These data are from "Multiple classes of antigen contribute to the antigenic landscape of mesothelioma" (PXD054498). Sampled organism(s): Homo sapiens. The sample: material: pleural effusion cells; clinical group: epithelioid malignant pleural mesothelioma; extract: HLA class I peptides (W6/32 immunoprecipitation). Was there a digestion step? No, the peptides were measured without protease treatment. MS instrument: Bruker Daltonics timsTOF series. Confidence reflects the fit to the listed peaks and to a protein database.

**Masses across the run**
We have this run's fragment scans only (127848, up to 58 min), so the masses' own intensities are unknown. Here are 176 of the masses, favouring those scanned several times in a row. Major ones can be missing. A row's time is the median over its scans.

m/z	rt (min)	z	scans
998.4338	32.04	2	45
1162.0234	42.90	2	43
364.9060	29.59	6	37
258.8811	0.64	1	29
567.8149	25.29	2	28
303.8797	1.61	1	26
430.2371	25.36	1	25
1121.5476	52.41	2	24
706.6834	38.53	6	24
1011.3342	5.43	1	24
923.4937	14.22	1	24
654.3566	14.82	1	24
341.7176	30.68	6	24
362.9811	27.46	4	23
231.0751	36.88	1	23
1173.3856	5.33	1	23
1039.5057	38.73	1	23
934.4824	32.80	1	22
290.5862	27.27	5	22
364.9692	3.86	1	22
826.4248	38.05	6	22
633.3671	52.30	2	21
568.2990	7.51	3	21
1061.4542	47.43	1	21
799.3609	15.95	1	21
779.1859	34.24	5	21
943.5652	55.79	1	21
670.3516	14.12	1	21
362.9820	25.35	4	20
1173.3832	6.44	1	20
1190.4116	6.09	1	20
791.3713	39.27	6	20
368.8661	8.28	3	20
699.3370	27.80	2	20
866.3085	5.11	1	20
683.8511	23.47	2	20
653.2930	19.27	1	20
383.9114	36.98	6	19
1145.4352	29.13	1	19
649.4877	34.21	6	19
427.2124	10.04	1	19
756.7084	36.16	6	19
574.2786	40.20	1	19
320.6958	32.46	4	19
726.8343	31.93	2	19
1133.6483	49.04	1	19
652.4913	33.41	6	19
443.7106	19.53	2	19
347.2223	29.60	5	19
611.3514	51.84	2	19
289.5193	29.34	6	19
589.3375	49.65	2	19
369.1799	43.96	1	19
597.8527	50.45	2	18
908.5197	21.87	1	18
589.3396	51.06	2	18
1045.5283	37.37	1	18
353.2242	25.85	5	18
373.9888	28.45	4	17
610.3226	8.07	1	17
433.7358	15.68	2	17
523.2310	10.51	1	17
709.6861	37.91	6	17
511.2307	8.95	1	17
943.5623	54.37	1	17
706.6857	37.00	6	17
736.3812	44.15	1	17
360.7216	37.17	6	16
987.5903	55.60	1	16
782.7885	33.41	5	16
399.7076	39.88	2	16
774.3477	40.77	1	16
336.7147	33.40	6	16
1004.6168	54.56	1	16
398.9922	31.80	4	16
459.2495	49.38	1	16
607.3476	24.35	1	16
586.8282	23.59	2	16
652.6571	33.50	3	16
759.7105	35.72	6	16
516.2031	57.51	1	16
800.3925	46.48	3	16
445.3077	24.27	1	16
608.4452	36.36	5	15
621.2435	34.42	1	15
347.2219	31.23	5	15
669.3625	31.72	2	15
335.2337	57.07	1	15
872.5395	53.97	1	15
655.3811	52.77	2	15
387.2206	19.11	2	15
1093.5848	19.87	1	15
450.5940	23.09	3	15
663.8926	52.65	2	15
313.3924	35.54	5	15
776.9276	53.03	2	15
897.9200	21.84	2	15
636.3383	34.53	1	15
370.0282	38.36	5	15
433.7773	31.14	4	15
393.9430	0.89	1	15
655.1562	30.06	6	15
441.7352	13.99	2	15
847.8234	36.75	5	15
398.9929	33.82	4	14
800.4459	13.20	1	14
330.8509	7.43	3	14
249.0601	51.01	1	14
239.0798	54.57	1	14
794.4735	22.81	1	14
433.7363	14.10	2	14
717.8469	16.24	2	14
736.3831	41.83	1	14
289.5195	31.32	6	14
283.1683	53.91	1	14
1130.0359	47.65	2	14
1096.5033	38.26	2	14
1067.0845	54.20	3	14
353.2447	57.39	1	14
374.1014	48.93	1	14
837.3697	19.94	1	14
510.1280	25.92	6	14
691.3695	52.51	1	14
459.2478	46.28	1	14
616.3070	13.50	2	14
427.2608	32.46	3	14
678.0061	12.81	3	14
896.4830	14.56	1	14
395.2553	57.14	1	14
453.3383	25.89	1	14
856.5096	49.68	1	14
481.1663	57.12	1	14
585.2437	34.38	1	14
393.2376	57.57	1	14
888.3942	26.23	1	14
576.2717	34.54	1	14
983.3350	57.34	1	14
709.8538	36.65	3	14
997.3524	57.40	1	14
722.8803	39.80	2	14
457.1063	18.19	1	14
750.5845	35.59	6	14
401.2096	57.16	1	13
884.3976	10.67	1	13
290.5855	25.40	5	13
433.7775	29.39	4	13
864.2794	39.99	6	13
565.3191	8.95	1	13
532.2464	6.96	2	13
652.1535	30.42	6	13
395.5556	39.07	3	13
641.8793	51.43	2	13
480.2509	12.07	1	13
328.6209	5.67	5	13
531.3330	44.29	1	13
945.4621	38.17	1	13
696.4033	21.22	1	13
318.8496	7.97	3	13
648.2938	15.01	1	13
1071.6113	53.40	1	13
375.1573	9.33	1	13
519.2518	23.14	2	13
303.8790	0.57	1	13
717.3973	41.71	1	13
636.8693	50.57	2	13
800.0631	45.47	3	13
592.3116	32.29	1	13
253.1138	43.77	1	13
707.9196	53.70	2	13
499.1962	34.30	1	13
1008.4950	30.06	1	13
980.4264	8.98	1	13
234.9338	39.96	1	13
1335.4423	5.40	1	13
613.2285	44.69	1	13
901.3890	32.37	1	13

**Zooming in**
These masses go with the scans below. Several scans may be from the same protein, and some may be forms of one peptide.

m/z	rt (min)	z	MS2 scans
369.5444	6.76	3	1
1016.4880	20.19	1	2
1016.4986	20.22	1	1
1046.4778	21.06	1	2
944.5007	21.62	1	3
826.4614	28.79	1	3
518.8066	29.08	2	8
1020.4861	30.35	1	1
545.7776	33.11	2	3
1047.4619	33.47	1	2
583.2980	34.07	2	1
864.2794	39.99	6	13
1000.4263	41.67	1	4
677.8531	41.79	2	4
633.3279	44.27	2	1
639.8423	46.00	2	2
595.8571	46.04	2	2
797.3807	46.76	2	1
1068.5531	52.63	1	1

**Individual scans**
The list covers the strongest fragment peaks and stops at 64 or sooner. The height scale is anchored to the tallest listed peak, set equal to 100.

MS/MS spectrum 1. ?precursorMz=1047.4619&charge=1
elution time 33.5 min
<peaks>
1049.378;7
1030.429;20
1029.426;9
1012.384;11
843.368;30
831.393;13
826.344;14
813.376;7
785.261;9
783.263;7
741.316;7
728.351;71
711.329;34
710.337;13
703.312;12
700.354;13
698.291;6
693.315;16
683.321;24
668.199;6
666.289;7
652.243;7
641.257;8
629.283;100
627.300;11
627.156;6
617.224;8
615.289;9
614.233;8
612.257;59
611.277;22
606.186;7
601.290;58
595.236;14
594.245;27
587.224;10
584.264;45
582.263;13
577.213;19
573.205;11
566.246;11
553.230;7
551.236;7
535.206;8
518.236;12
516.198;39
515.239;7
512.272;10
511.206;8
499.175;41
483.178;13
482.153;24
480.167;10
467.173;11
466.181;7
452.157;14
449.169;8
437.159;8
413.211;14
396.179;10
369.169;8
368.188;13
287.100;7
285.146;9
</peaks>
Peak annotations: 831.39 (y7) | 516.20 (b5) | 629.28 (b6 +I) | 728.35 (b7 +V) | 843.37 (b8 +D) | 813.38 (y7-H2O) | 499.18 (b5-NH3) | 611.28 (b6-H2O) | 612.26 (b6-NH3) | 710.34 (b7-H2O) | 711.33 (b7-NH3) | 826.34 (b8-NH3) | 601.29 (a6) | 700.35 (a7) | 1030.43 (p-NH3) | 413.21 (internal QNGI)
Best match: SEQNGIVDW, 0.99
Source protein: Zinc finger CCHC domain-containing protein 2 (ZCCHC2, Q9C0B9)

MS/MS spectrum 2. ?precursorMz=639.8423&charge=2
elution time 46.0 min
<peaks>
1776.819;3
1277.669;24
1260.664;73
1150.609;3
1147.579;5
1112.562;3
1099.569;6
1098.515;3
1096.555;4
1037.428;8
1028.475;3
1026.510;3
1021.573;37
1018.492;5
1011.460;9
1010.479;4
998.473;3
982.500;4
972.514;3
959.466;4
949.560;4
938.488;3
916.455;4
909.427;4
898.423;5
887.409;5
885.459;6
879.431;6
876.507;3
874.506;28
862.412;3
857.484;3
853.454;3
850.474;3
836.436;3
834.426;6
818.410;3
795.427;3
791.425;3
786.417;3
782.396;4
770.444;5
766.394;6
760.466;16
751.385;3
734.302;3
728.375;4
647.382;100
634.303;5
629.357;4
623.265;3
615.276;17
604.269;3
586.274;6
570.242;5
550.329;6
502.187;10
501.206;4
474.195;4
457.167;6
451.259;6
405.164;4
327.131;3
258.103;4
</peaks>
Peak annotations: 451.26 (y3 +RYL) | 550.33 (y4 +V) | 647.38 (y5 +P) | 760.47 (y6 +L) | 874.51 (y7 +N) | 1021.57 (y8 +F) | 1150.61 (y9 +E) | 258.10 (b2 +QE) | 1147.58 (b9) | 857.48 (y7-NH3) | 501.21 (b4-H2O) | 502.19 (b4-NH3) | 615.28 (b5-NH3)
Best match: QEFNLPVRYL, 0.99
Source protein: Mannose-1-phosphate guanylyltransferase regulatory subunit alpha (GMPPA, Q96IJ6)

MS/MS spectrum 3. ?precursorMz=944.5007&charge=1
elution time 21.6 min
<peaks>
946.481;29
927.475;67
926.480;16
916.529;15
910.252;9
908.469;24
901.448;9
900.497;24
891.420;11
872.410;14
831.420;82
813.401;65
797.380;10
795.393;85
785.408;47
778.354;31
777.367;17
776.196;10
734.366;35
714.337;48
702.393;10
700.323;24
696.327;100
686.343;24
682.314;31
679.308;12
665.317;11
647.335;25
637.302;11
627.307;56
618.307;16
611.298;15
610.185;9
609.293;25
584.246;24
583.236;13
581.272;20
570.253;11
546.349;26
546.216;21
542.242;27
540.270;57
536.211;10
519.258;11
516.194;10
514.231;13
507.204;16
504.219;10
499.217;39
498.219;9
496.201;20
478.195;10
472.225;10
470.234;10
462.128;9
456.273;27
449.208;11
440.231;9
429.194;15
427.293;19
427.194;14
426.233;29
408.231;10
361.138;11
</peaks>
Peak annotations: 647.34 (y6) | 734.37 (y7 +S) | 831.42 (y8 +P) | 426.23 (b4) | 540.27 (b5 +N) | 627.31 (b6 +S) | 714.34 (b7 +S) | 813.40 (b8 +V) | 408.23 (b4-H2O) | 609.29 (b6-H2O) | 696.33 (b7-H2O) | 795.39 (b8-H2O) | 686.34 (a7) | 785.41 (a8) | 926.48 (p-H2O) | 927.48 (p-NH3) | 427.19 (internal PSQN) | 514.23 (internal PSQNS)
Best match: LPSQNSSVL, 0.99
Source protein: Zinc finger CCHC domain-containing protein 2 (ZCCHC2, Q9C0B9)

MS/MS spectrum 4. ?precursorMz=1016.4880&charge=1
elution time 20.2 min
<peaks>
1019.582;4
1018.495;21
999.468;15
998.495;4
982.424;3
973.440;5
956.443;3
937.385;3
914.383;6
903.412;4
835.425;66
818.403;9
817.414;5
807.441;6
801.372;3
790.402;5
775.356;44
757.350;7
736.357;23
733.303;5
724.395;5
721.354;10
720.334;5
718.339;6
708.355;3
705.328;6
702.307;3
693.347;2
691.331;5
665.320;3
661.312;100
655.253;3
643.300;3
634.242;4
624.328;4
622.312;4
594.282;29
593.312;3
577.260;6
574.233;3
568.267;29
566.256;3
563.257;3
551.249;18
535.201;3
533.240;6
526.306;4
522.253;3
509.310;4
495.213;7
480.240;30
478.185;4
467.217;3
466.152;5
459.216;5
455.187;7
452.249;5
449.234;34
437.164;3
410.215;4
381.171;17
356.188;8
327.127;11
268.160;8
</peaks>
Peak annotations: 449.23 (y4) | 661.31 (y6 +PD) | 775.36 (y7 +N) | 903.41 (y8 +Q) | 356.19 (b3 +IQN) | 568.27 (b5 +PD) | 665.32 (b6 +P) | 736.36 (b7 +A) | 835.43 (b8 +V) | 643.30 (y6-H2O) | 757.35 (y7-H2O) | 718.34 (b7-H2O) | 817.41 (b8-H2O) | 818.40 (b8-NH3) | 708.36 (a7) | 998.50 (p-H2O) | 999.47 (p-NH3) | 268.16 (internal PAV) | 327.13 (internal NPD) | 381.17 (internal PDPA) | 455.19 (internal QNPD) | 480.24 (internal PDPAV)
Best match: IQNPDPAVY, 0.99
Source protein: T cell receptor alpha chain constant (TRAC, P01848) (or a close relative)

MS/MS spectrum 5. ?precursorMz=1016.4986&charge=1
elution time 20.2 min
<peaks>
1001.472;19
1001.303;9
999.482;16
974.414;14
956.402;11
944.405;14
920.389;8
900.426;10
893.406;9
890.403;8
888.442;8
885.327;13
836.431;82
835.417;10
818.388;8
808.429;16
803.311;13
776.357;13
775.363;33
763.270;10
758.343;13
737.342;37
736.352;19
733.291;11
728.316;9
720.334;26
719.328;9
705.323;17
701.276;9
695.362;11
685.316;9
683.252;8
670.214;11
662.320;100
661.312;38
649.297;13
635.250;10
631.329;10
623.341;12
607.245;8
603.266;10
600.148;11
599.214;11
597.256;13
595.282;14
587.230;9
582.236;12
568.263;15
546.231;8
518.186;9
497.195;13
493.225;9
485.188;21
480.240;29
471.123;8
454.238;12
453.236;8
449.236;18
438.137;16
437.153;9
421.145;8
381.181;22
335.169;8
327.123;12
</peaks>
Same precursor as scan 4 and at about the same time. The peaks in common include scan 4's b5, b7, b8, y4, y6 and y7.
Peak annotations: 449.24 (y4) | 661.31 (y6 +PD) | 775.36 (y7 +N) | 453.24 (b4) | 568.26 (b5 +D) | 736.35 (b7 +PA) | 835.42 (b8 +V) | 719.33 (b7-NH3) | 818.39 (b8-NH3) | 999.48 (p-NH3) | 776.36 (y7 iso1)
Best match: IQNPDPAVY, 0.99
Source protein: T cell receptor alpha chain constant (TRAC, P01848) (or a close relative)

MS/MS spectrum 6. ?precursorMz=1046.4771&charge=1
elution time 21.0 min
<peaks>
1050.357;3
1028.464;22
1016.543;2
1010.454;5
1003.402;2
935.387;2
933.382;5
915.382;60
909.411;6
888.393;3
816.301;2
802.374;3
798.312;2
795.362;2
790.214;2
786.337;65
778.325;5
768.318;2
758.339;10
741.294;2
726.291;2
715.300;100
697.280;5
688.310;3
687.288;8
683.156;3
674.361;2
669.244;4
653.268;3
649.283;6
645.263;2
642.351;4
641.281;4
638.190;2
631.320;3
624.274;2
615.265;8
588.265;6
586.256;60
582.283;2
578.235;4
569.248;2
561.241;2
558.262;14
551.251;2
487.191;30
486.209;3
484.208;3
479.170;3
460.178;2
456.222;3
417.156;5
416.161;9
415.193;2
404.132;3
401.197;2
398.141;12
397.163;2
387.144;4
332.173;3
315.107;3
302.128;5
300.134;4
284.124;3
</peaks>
Peak annotations: 332.17 (y3 +AEL) | 631.32 (y6 +AVE) | 909.41 (y8 +YD) | 416.16 (b3 +HYD) | 487.19 (b4 +A) | 586.26 (b5 +V) | 715.30 (b6 +E) | 786.34 (b7 +A) | 915.38 (b8 +E) | 697.28 (b6-H2O) | 768.32 (b7-H2O) | 558.26 (a5) | 758.34 (a7) | 1028.46 (p-H2O)
Best match: HYDAVEAEL, 0.99
Source protein: Protein FAM50A (FAM50A, Q14320) (or a close relative)

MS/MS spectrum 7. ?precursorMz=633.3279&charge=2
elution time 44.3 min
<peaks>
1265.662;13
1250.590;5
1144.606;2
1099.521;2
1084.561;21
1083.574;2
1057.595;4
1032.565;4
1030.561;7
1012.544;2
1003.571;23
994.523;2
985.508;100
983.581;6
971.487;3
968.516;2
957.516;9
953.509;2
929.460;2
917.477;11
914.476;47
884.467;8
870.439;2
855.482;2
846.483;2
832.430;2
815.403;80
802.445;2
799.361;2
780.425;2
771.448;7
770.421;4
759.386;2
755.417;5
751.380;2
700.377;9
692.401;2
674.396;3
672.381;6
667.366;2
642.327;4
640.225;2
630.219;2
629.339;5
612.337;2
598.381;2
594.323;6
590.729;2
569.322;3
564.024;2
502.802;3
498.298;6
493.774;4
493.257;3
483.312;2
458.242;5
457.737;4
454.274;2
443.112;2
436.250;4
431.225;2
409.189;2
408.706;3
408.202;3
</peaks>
Peak annotations: 498.30 (b4) | 629.34 (b5 +M) | 700.38 (b6 +A) | 815.40 (b7 +D) | 408.20 (b7^2+) | 914.48 (b8 +V) | 457.74 (b8^2+) | 985.51 (b9 +A) | 493.26 (b9^2+) | 1084.56 (b10 +V) | 672.38 (a6) | 957.52 (a9) | 1265.66 (p)
Best match: RLLDMADVAVY, 0.99
Source protein: Long-chain fatty acid transport protein 4 (SLC27A4, Q6P1M0)

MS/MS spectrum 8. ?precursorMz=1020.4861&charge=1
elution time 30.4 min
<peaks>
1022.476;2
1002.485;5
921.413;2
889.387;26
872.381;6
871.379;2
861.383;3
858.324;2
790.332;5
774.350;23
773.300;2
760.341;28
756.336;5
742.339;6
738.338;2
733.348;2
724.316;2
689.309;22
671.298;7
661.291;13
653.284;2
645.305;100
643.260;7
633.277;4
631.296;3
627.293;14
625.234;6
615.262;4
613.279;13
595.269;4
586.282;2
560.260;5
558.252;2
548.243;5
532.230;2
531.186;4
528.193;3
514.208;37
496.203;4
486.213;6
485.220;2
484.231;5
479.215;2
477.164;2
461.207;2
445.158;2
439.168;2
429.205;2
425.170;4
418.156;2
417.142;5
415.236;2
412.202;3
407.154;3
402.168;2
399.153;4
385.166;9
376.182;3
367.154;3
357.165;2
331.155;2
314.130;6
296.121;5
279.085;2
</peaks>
Peak annotations: 548.24 (y5) | 645.31 (y6 +P) | 774.35 (y7 +E) | 921.41 (y8 +F) | 376.18 (b3 +VFE) | 560.26 (b5 +PS) | 689.31 (b6 +E) | 760.34 (b7 +A) | 889.39 (b8 +E) | 627.29 (y6-H2O) | 756.34 (y7-H2O) | 671.30 (b6-H2O) | 742.34 (b7-H2O) | 871.38 (b8-H2O) | 861.38 (a8) | 1002.49 (p-H2O) | 296.12 (internal EPS-H2O) | 314.13 (internal EPS) | 385.17 (internal PSEA) | 514.21 (internal PSEAE)
Best match: VFEPSEAEI, 0.99
Source protein: M1-specific T cell receptor beta chain (TRB, P0DSE2) (or a close relative)

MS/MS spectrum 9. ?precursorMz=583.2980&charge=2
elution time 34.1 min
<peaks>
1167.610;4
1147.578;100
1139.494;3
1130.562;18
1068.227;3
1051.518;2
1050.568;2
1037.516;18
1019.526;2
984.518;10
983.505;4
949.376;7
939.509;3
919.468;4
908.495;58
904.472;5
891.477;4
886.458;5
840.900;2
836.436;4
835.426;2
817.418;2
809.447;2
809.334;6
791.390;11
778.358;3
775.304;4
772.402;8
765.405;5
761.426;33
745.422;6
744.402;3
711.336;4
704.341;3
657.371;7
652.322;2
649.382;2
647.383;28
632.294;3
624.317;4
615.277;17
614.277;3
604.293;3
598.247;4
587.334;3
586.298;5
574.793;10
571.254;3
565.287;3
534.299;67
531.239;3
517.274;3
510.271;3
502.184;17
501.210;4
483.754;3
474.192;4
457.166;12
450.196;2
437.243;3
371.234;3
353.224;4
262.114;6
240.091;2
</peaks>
Compared with scan 2, this peptide measures about 113.09 Da lighter. Moved by the same mass: scan 2's y4 to 437.24 (y3 here), y5 to 534.30 (y4 here), y6 to 647.38 (y5 here), y7 to 761.43 (y6 here), y8 to 908.50 (y7 here).
Peak annotations: 437.24 (y3 +VRY) | 534.30 (y4 +P) | 647.38 (y5 +L) | 761.43 (y6 +N) | 908.50 (y7 +F) | 1037.52 (y8 +E) | 632.29 (b5) | 984.52 (b8 +PVR) | 517.27 (y4-NH3) | 744.40 (y6-NH3) | 891.48 (y7-NH3) | 1019.53 (y8-H2O) | 510.27 (y8-H2O^2+) | 240.09 (b2-H2O) | 501.21 (b4-H2O) | 502.18 (b4-NH3) | 614.28 (b5-H2O) | 615.28 (b5-NH3) | 711.34 (b6-H2O) | 483.75 (b8-H2O^2+) | 574.79 (p-NH3^2+) | 262.11 (internal FN) | 353.22 (internal PVR)
Best match: QEFNLPVRY, 0.99
Source protein: Mannose-1-phosphate guanylyltransferase regulatory subunit alpha (GMPPA, Q96IJ6)

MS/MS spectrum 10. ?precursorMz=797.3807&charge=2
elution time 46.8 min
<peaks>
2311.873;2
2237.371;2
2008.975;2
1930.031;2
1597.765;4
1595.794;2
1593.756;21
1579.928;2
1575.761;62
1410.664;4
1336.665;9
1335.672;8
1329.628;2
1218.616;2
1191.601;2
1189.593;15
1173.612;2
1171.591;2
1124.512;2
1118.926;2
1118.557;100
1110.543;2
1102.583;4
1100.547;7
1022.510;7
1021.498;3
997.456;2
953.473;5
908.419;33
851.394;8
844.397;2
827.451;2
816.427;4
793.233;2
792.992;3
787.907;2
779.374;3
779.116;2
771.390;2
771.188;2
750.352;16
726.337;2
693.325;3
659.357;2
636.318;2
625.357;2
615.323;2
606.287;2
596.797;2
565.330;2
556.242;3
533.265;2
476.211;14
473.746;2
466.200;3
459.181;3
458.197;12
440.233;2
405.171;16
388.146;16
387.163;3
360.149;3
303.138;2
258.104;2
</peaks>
Peak annotations: 303.14 (y2 +HF) | 466.20 (y3 +Y) | 636.32 (y5 +GL) | 693.33 (y6 +G) | 750.35 (y7 +G) | 851.39 (y8 +T) | 908.42 (y9 +G) | 1021.50 (y10 +L) | 1118.56 (y11 +P) | 1189.59 (y12 +A) | 1336.67 (y13 +F) | 258.10 (b2 +QE) | 405.17 (b3 +F) | 476.21 (b4 +A) | 844.40 (b8) | 1100.55 (y11-H2O) | 1171.59 (y12-H2O) | 387.16 (b3-H2O) | 388.15 (b3-NH3) | 458.20 (b4-H2O) | 459.18 (b4-NH3) | 556.24 (b5-NH3) | 726.34 (b7-NH3) | 997.46 (b11-H2O) | 1110.54 (b12-H2O) | 1410.66 (b14-H2O) | 816.43 (a8) | 1593.76 (p)
Best match: QEFAPLGTGGGLYHF, 0.99
Source protein: Mannose-1-phosphate guanylyltransferase regulatory subunit alpha (GMPPA, Q96IJ6)

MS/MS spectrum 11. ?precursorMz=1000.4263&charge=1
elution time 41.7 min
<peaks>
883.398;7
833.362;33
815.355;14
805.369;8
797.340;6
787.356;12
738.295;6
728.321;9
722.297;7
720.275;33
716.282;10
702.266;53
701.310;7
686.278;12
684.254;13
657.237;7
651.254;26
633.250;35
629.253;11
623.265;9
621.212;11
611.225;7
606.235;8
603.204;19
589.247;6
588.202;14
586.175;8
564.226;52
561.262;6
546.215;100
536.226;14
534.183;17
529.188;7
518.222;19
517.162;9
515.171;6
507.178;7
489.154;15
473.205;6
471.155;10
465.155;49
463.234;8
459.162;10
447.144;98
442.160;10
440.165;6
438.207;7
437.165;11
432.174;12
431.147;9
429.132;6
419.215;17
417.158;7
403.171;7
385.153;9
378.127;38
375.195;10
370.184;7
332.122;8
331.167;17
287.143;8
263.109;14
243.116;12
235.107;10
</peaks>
Peak annotations: 263.11 (b2 +DF) | 378.13 (b3 +D) | 465.16 (b4 +S) | 564.23 (b5 +V) | 651.25 (b6 +S) | 738.30 (b7 +S) | 447.14 (b4-H2O) | 546.22 (b5-H2O) | 633.25 (b6-H2O) | 720.28 (b7-H2O) | 833.36 (b8-H2O) | 235.11 (a2) | 437.17 (a4) | 536.23 (a5) | 623.27 (a6)
Best match: DFDSVSSIM, 0.99
Source protein: Eukaryotic translation initiation factor 3 subunit K (EIF3K, Q9UBQ5)

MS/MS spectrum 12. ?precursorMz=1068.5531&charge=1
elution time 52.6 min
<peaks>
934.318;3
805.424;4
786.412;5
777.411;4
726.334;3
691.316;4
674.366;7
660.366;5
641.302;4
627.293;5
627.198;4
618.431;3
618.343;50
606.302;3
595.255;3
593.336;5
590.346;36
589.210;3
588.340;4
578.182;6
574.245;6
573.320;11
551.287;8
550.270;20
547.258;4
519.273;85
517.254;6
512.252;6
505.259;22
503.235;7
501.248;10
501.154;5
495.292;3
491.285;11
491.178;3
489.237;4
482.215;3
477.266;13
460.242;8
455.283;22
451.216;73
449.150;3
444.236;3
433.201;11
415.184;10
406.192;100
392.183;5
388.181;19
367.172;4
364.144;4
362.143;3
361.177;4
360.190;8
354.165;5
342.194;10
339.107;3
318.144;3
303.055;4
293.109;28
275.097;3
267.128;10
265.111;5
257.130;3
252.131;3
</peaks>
Peak annotations: 267.13 (y2 +TF) | 354.17 (y3 +S) | 451.22 (y4 +P) | 550.27 (y5 +V) | 293.11 (b2 +EY) | 406.19 (b3 +I) | 519.27 (b4 +L) | 618.34 (b5 +V) | 433.20 (y4-H2O) | 501.25 (b4-H2O) | 265.11 (a2) | 491.29 (a4) | 590.35 (a5)
Best match: EYILVPSTF, 0.99
Source protein: Calpain-2 catalytic subunit (CAPN2, P17655)

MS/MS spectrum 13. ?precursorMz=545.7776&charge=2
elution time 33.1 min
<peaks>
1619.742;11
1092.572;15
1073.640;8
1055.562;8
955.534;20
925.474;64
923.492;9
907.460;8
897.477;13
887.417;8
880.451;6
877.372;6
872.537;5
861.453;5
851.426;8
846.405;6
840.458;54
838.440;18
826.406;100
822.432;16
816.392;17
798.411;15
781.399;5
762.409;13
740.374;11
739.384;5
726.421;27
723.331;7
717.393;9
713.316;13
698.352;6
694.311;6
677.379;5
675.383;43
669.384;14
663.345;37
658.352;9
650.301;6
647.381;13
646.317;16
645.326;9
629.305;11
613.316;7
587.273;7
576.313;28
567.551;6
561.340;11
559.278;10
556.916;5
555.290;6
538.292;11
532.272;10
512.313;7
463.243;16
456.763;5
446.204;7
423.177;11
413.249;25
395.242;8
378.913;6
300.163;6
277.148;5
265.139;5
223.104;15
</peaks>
Peak annotations: 669.38 (y5) | 726.42 (y6 +G) | 840.46 (y7 +N) | 663.35 (b6) | 826.41 (b7 +Y) | 925.47 (b8 +V) | 463.24 (b8^2+) | 645.33 (b6-H2O) | 646.32 (b6-NH3) | 907.46 (b8-H2O) | 223.10 (a2) | 798.41 (a7) | 897.48 (a8) | 300.16 (internal NGK) | 413.25 (internal NGKL)
Best match: SYNGKLYVF, 0.99
Source protein: Kelch-like protein 15 (KLHL15, Q96M94)

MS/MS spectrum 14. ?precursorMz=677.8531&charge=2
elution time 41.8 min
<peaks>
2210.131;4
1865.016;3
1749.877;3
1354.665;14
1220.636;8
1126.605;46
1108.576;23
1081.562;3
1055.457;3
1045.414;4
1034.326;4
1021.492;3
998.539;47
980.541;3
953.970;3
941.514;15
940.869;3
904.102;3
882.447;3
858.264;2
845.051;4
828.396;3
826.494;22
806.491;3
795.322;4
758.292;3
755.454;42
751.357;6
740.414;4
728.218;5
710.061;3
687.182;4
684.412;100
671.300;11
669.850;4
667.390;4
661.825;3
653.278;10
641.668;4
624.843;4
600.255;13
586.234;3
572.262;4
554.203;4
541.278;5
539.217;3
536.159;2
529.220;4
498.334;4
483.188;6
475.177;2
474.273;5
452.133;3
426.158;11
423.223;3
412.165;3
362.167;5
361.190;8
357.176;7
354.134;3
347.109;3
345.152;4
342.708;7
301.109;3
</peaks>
Peak annotations: 361.19 (y2 +RW) | 474.27 (y3 +L) | 684.41 (y5 +PL) | 755.45 (y6 +A) | 826.49 (y7 +A) | 941.51 (y8 +D) | 998.54 (y9 +G) | 1126.61 (y10 +Q) | 357.18 (b3 +VEQ) | 529.22 (b5 +GD) | 600.26 (b6 +A) | 671.30 (b7 +A) | 667.39 (y5-NH3) | 980.54 (y9-H2O) | 1108.58 (y10-H2O) | 653.28 (b7-H2O) | 572.26 (a6) | 301.11 (internal QGD)
Best match: VEQGDAAPLLRW, 0.99
Source protein: DENN domain-containing protein 11 (DENND11, A4D1U4)

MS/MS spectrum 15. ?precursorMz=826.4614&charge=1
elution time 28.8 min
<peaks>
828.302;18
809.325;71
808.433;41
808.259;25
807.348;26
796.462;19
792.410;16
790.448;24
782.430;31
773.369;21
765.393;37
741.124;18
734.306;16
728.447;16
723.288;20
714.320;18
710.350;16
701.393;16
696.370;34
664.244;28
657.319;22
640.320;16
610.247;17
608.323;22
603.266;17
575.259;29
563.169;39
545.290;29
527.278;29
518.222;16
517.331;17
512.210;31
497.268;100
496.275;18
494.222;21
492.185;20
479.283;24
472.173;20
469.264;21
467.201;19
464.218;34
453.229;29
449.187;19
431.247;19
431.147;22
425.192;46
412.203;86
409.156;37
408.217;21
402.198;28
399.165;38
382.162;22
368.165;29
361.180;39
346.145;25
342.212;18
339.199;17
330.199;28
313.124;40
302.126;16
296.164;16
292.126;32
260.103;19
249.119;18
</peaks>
Peak annotations: 330.20 (y3 +PTL) | 431.25 (y4 +T) | 545.29 (y6 +GG) | 339.20 (b4) | 497.27 (b6 +GT) | 527.28 (y6-H2O)
Best match: APLGGTPTL, 0.90
Source protein: Neurogenic locus notch homolog protein 1 (NOTCH1, P46531)

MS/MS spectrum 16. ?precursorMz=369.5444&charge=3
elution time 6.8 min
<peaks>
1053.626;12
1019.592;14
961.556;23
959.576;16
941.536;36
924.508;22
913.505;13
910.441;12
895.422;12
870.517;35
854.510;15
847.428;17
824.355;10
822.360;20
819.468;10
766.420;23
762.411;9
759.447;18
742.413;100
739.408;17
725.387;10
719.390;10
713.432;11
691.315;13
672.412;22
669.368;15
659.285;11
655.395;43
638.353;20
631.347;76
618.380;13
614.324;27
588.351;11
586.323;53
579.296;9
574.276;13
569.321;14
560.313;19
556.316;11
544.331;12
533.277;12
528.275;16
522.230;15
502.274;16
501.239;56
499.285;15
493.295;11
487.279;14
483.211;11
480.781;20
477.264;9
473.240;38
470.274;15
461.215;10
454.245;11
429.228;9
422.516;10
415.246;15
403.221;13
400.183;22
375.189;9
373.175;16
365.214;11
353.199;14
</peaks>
Peak annotations: 365.21 (y3 +KAF) | 493.30 (y4 +K) | 1019.59 (y8) | 373.18 (b3 +SER) | 501.24 (b4 +Q) | 614.32 (b5 +I) | 742.41 (b6 +K) | 870.52 (b7 +K) | 941.54 (b8 +A) | 483.21 (b4-H2O) | 725.39 (b6-NH3) | 924.51 (b8-NH3) | 473.24 (a4) | 586.32 (a5)
Best match: SERQIKKAF, 0.99
Source protein: DnaJ homolog subfamily B member 9 (DNAJB9, Q9UBS3)

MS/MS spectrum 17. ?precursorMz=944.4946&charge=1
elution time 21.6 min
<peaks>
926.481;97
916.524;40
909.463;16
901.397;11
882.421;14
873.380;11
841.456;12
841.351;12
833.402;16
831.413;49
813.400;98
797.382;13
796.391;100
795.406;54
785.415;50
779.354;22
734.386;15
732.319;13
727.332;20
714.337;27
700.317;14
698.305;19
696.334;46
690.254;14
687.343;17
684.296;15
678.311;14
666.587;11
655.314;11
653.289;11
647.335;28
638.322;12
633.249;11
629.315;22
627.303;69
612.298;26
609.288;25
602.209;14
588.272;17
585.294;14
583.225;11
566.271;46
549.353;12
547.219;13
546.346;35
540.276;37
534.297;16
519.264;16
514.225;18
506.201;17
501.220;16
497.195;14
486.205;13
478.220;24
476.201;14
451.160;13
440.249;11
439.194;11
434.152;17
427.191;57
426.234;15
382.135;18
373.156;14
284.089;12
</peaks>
The same precursor as scan 3 and at about the same time. Recurring here: scan 3's b4, b5, b6, b7, b8, y6 and y8.
Peak annotations: 519.26 (y5) | 647.34 (y6 +Q) | 734.39 (y7 +S) | 831.41 (y8 +P) | 426.23 (b4) | 540.28 (b5 +N) | 627.30 (b6 +S) | 714.34 (b7 +S) | 813.40 (b8 +V) | 629.32 (y6-H2O) | 609.29 (b6-H2O) | 696.33 (b7-H2O) | 795.41 (b8-H2O) | 796.39 (b8-NH3) | 785.42 (a8) | 926.48 (p-H2O) | 427.19 (internal PSQN) | 514.23 (internal PSQNS) | 797.38 (b8-NH3 iso1)
Best match: LPSQNSSVL, 0.99
Source protein: Zinc finger CCHC domain-containing protein 2 (ZCCHC2, Q9C0B9)

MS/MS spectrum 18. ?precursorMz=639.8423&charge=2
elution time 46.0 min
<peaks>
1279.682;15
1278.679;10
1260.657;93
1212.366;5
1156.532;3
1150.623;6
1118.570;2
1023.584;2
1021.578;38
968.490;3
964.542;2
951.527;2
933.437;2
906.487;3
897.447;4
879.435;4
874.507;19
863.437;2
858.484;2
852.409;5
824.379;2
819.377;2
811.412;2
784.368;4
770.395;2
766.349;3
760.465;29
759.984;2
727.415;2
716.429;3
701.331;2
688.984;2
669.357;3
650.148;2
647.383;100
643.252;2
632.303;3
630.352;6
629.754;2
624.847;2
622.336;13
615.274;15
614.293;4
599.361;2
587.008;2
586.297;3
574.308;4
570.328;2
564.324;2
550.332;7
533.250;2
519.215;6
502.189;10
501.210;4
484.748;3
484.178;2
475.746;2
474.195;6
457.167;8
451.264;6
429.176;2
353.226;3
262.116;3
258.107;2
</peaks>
Same precursor as scan 2 and at about the same time. Recurring here: scan 2's b2, y3, y4, y5, y6, y7, y8 and y9.
Peak annotations: 451.26 (y3 +RYL) | 550.33 (y4 +V) | 647.38 (y5 +P) | 760.47 (y6 +L) | 874.51 (y7 +N) | 1021.58 (y8 +F) | 1150.62 (y9 +E) | 258.11 (b2 +QE) | 519.22 (b4 +FN) | 632.30 (b5 +L) | 630.35 (y5-NH3) | 501.21 (b4-H2O) | 502.19 (b4-NH3) | 614.29 (b5-H2O) | 615.27 (b5-NH3) | 1278.68 (p) | 262.12 (internal FN) | 353.23 (internal PVR) | 1279.68 (p iso1)
Best match: QEFNLPVRYL, 0.99
Source protein: Mannose-1-phosphate guanylyltransferase regulatory subunit alpha (GMPPA, Q96IJ6)

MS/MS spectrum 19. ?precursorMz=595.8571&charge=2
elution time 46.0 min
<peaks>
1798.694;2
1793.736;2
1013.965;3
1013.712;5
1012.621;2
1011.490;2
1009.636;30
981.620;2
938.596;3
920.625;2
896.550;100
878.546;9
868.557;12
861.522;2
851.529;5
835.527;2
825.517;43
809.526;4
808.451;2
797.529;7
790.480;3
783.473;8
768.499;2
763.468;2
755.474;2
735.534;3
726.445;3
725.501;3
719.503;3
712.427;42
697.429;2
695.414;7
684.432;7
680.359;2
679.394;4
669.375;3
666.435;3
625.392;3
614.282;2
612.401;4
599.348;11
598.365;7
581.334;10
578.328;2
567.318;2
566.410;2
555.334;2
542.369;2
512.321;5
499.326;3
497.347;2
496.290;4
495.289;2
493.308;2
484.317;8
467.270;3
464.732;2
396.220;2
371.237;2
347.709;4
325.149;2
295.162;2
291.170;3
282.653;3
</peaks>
Peak annotations: 295.16 (y2 +IY) | 495.29 (y4 +SL) | 679.39 (y6 +AL) | 835.53 (y7 +R) | 512.32 (b4) | 783.47 (b7 +ALS) | 896.55 (b8 +L) | 1009.64 (b9 +I) | 878.55 (b8-H2O) | 484.32 (a4) | 755.47 (a7) | 868.56 (a8)
Best match: LEIRALSLIY, 0.95
Source protein: UDP-N-acetylglucosamine transferase subunit ALG13 (ALG13, Q9NP73)

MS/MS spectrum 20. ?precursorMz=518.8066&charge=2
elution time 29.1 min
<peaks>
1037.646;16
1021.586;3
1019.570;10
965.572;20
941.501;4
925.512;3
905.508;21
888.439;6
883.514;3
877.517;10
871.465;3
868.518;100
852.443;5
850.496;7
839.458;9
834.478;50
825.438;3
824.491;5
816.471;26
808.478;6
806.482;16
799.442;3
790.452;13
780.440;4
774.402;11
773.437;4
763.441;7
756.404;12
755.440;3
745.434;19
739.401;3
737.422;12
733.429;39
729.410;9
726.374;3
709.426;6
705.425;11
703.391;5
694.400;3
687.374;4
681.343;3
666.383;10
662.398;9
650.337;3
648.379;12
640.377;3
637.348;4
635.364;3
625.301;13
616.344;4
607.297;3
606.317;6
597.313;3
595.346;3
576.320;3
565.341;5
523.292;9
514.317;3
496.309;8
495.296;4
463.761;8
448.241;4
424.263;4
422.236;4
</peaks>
Peak annotations: 514.32 (y5) | 868.52 (y8 +PRT) | 965.57 (y9 +P) | 523.29 (b5) | 733.43 (b7 +PL) | 834.48 (b8 +T) | 905.51 (b9 +A) | 496.31 (y5-H2O) | 850.50 (y8-H2O) | 816.47 (b8-H2O) | 495.30 (a5) | 705.43 (a7) | 806.48 (a8) | 877.52 (a9) | 565.34 (internal PRTPL) | 662.40 (internal PPRTPL) | 666.38 (internal PRTPLT)
Best match: APPRTPLTAL, 0.99
Source protein: DNA-binding protein inhibitor ID-4 (ID4, P47928)

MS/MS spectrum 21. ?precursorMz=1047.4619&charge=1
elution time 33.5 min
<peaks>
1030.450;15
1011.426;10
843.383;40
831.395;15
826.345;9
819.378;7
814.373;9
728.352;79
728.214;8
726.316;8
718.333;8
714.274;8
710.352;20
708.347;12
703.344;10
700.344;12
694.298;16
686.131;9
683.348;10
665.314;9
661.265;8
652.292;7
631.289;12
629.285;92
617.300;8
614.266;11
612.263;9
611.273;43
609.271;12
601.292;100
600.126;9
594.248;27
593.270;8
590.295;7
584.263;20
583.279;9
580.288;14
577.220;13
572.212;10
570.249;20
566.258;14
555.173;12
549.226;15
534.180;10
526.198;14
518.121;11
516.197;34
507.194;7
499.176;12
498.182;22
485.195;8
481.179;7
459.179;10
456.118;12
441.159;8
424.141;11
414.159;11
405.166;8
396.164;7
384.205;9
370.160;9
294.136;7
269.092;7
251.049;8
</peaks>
Same precursor as scan 1 and at about the same time. Shared peaks include scan 1's b5, b6, b7, b8 and y7.
Peak annotations: 703.34 (y6) | 831.40 (y7 +Q) | 459.18 (b4) | 516.20 (b5 +G) | 629.29 (b6 +I) | 728.35 (b7 +V) | 843.38 (b8 +D) | 814.37 (y7-NH3) | 498.18 (b5-H2O) | 499.18 (b5-NH3) | 611.27 (b6-H2O) | 612.26 (b6-NH3) | 710.35 (b7-H2O) | 826.35 (b8-NH3) | 601.29 (a6) | 1030.45 (p-NH3)
Best match: SEQNGIVDW, 0.99
Source protein: Zinc finger CCHC domain-containing protein 2 (ZCCHC2, Q9C0B9)

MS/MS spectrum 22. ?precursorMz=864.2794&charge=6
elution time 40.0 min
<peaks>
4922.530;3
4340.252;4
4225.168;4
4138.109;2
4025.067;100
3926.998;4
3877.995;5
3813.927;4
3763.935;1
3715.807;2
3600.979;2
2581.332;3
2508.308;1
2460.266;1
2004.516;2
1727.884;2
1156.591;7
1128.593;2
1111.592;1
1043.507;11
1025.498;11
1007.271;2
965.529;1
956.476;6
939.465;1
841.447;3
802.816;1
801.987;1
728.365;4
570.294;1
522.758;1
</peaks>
Peak annotations: no assignments
Best match: none found

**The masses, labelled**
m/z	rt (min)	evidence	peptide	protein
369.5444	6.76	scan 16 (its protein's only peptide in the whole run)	SERQIKKAF	DNAJB9 (rests on one peptide)
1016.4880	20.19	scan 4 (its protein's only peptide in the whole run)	IQNPDPAVY	TRAC (or a close relative) (rests on one peptide)
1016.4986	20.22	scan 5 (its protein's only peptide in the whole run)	IQNPDPAVY	TRAC (or a close relative) (rests on one peptide)
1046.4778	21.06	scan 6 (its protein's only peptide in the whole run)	HYDAVEAEL	FAM50A (or a close relative) (rests on one peptide)
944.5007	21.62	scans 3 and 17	LPSQNSSVL	ZCCHC2
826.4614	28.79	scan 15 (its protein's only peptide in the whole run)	APLGGTPTL	NOTCH1 (rests on one peptide)
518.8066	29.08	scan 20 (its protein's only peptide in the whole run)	APPRTPLTAL	ID4 (rests on one peptide)
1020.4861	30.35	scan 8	VFEPSEAEI	TRB (or a close relative)
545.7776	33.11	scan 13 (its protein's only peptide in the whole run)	SYNGKLYVF	KLHL15 (rests on one peptide)
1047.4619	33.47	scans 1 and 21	SEQNGIVDW	ZCCHC2
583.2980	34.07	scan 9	QEFNLPVRY	GMPPA
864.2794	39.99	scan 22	unknown	-
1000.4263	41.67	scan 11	DFDSVSSIM	EIF3K
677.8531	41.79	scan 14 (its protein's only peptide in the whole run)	VEQGDAAPLLRW	DENND11 (rests on one peptide)
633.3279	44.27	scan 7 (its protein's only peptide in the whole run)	RLLDMADVAVY	SLC27A4 (rests on one peptide)
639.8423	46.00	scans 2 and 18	QEFNLPVRYL	GMPPA
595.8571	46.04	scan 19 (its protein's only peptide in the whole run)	LEIRALSLIY	ALG13 (rests on one peptide)
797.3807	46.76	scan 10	QEFAPLGTGGGLYHF	GMPPA
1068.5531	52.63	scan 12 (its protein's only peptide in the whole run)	EYILVPSTF	CAPN2 (rests on one peptide)

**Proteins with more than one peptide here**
- Scans 1, 3, 17 and 21: 2 peptides of Zinc finger CCHC domain-containing protein 2 (ZCCHC2, Q9C0B9). These scans cover residues 534-542 and 928-936 of its 1178 residues.
- Scans 2, 9, 10 and 18: 3 peptides of Mannose-1-phosphate guanylyltransferase regulatory subunit alpha (GMPPA, Q96IJ6). These scans cover residues 74-98 of its 420 residues.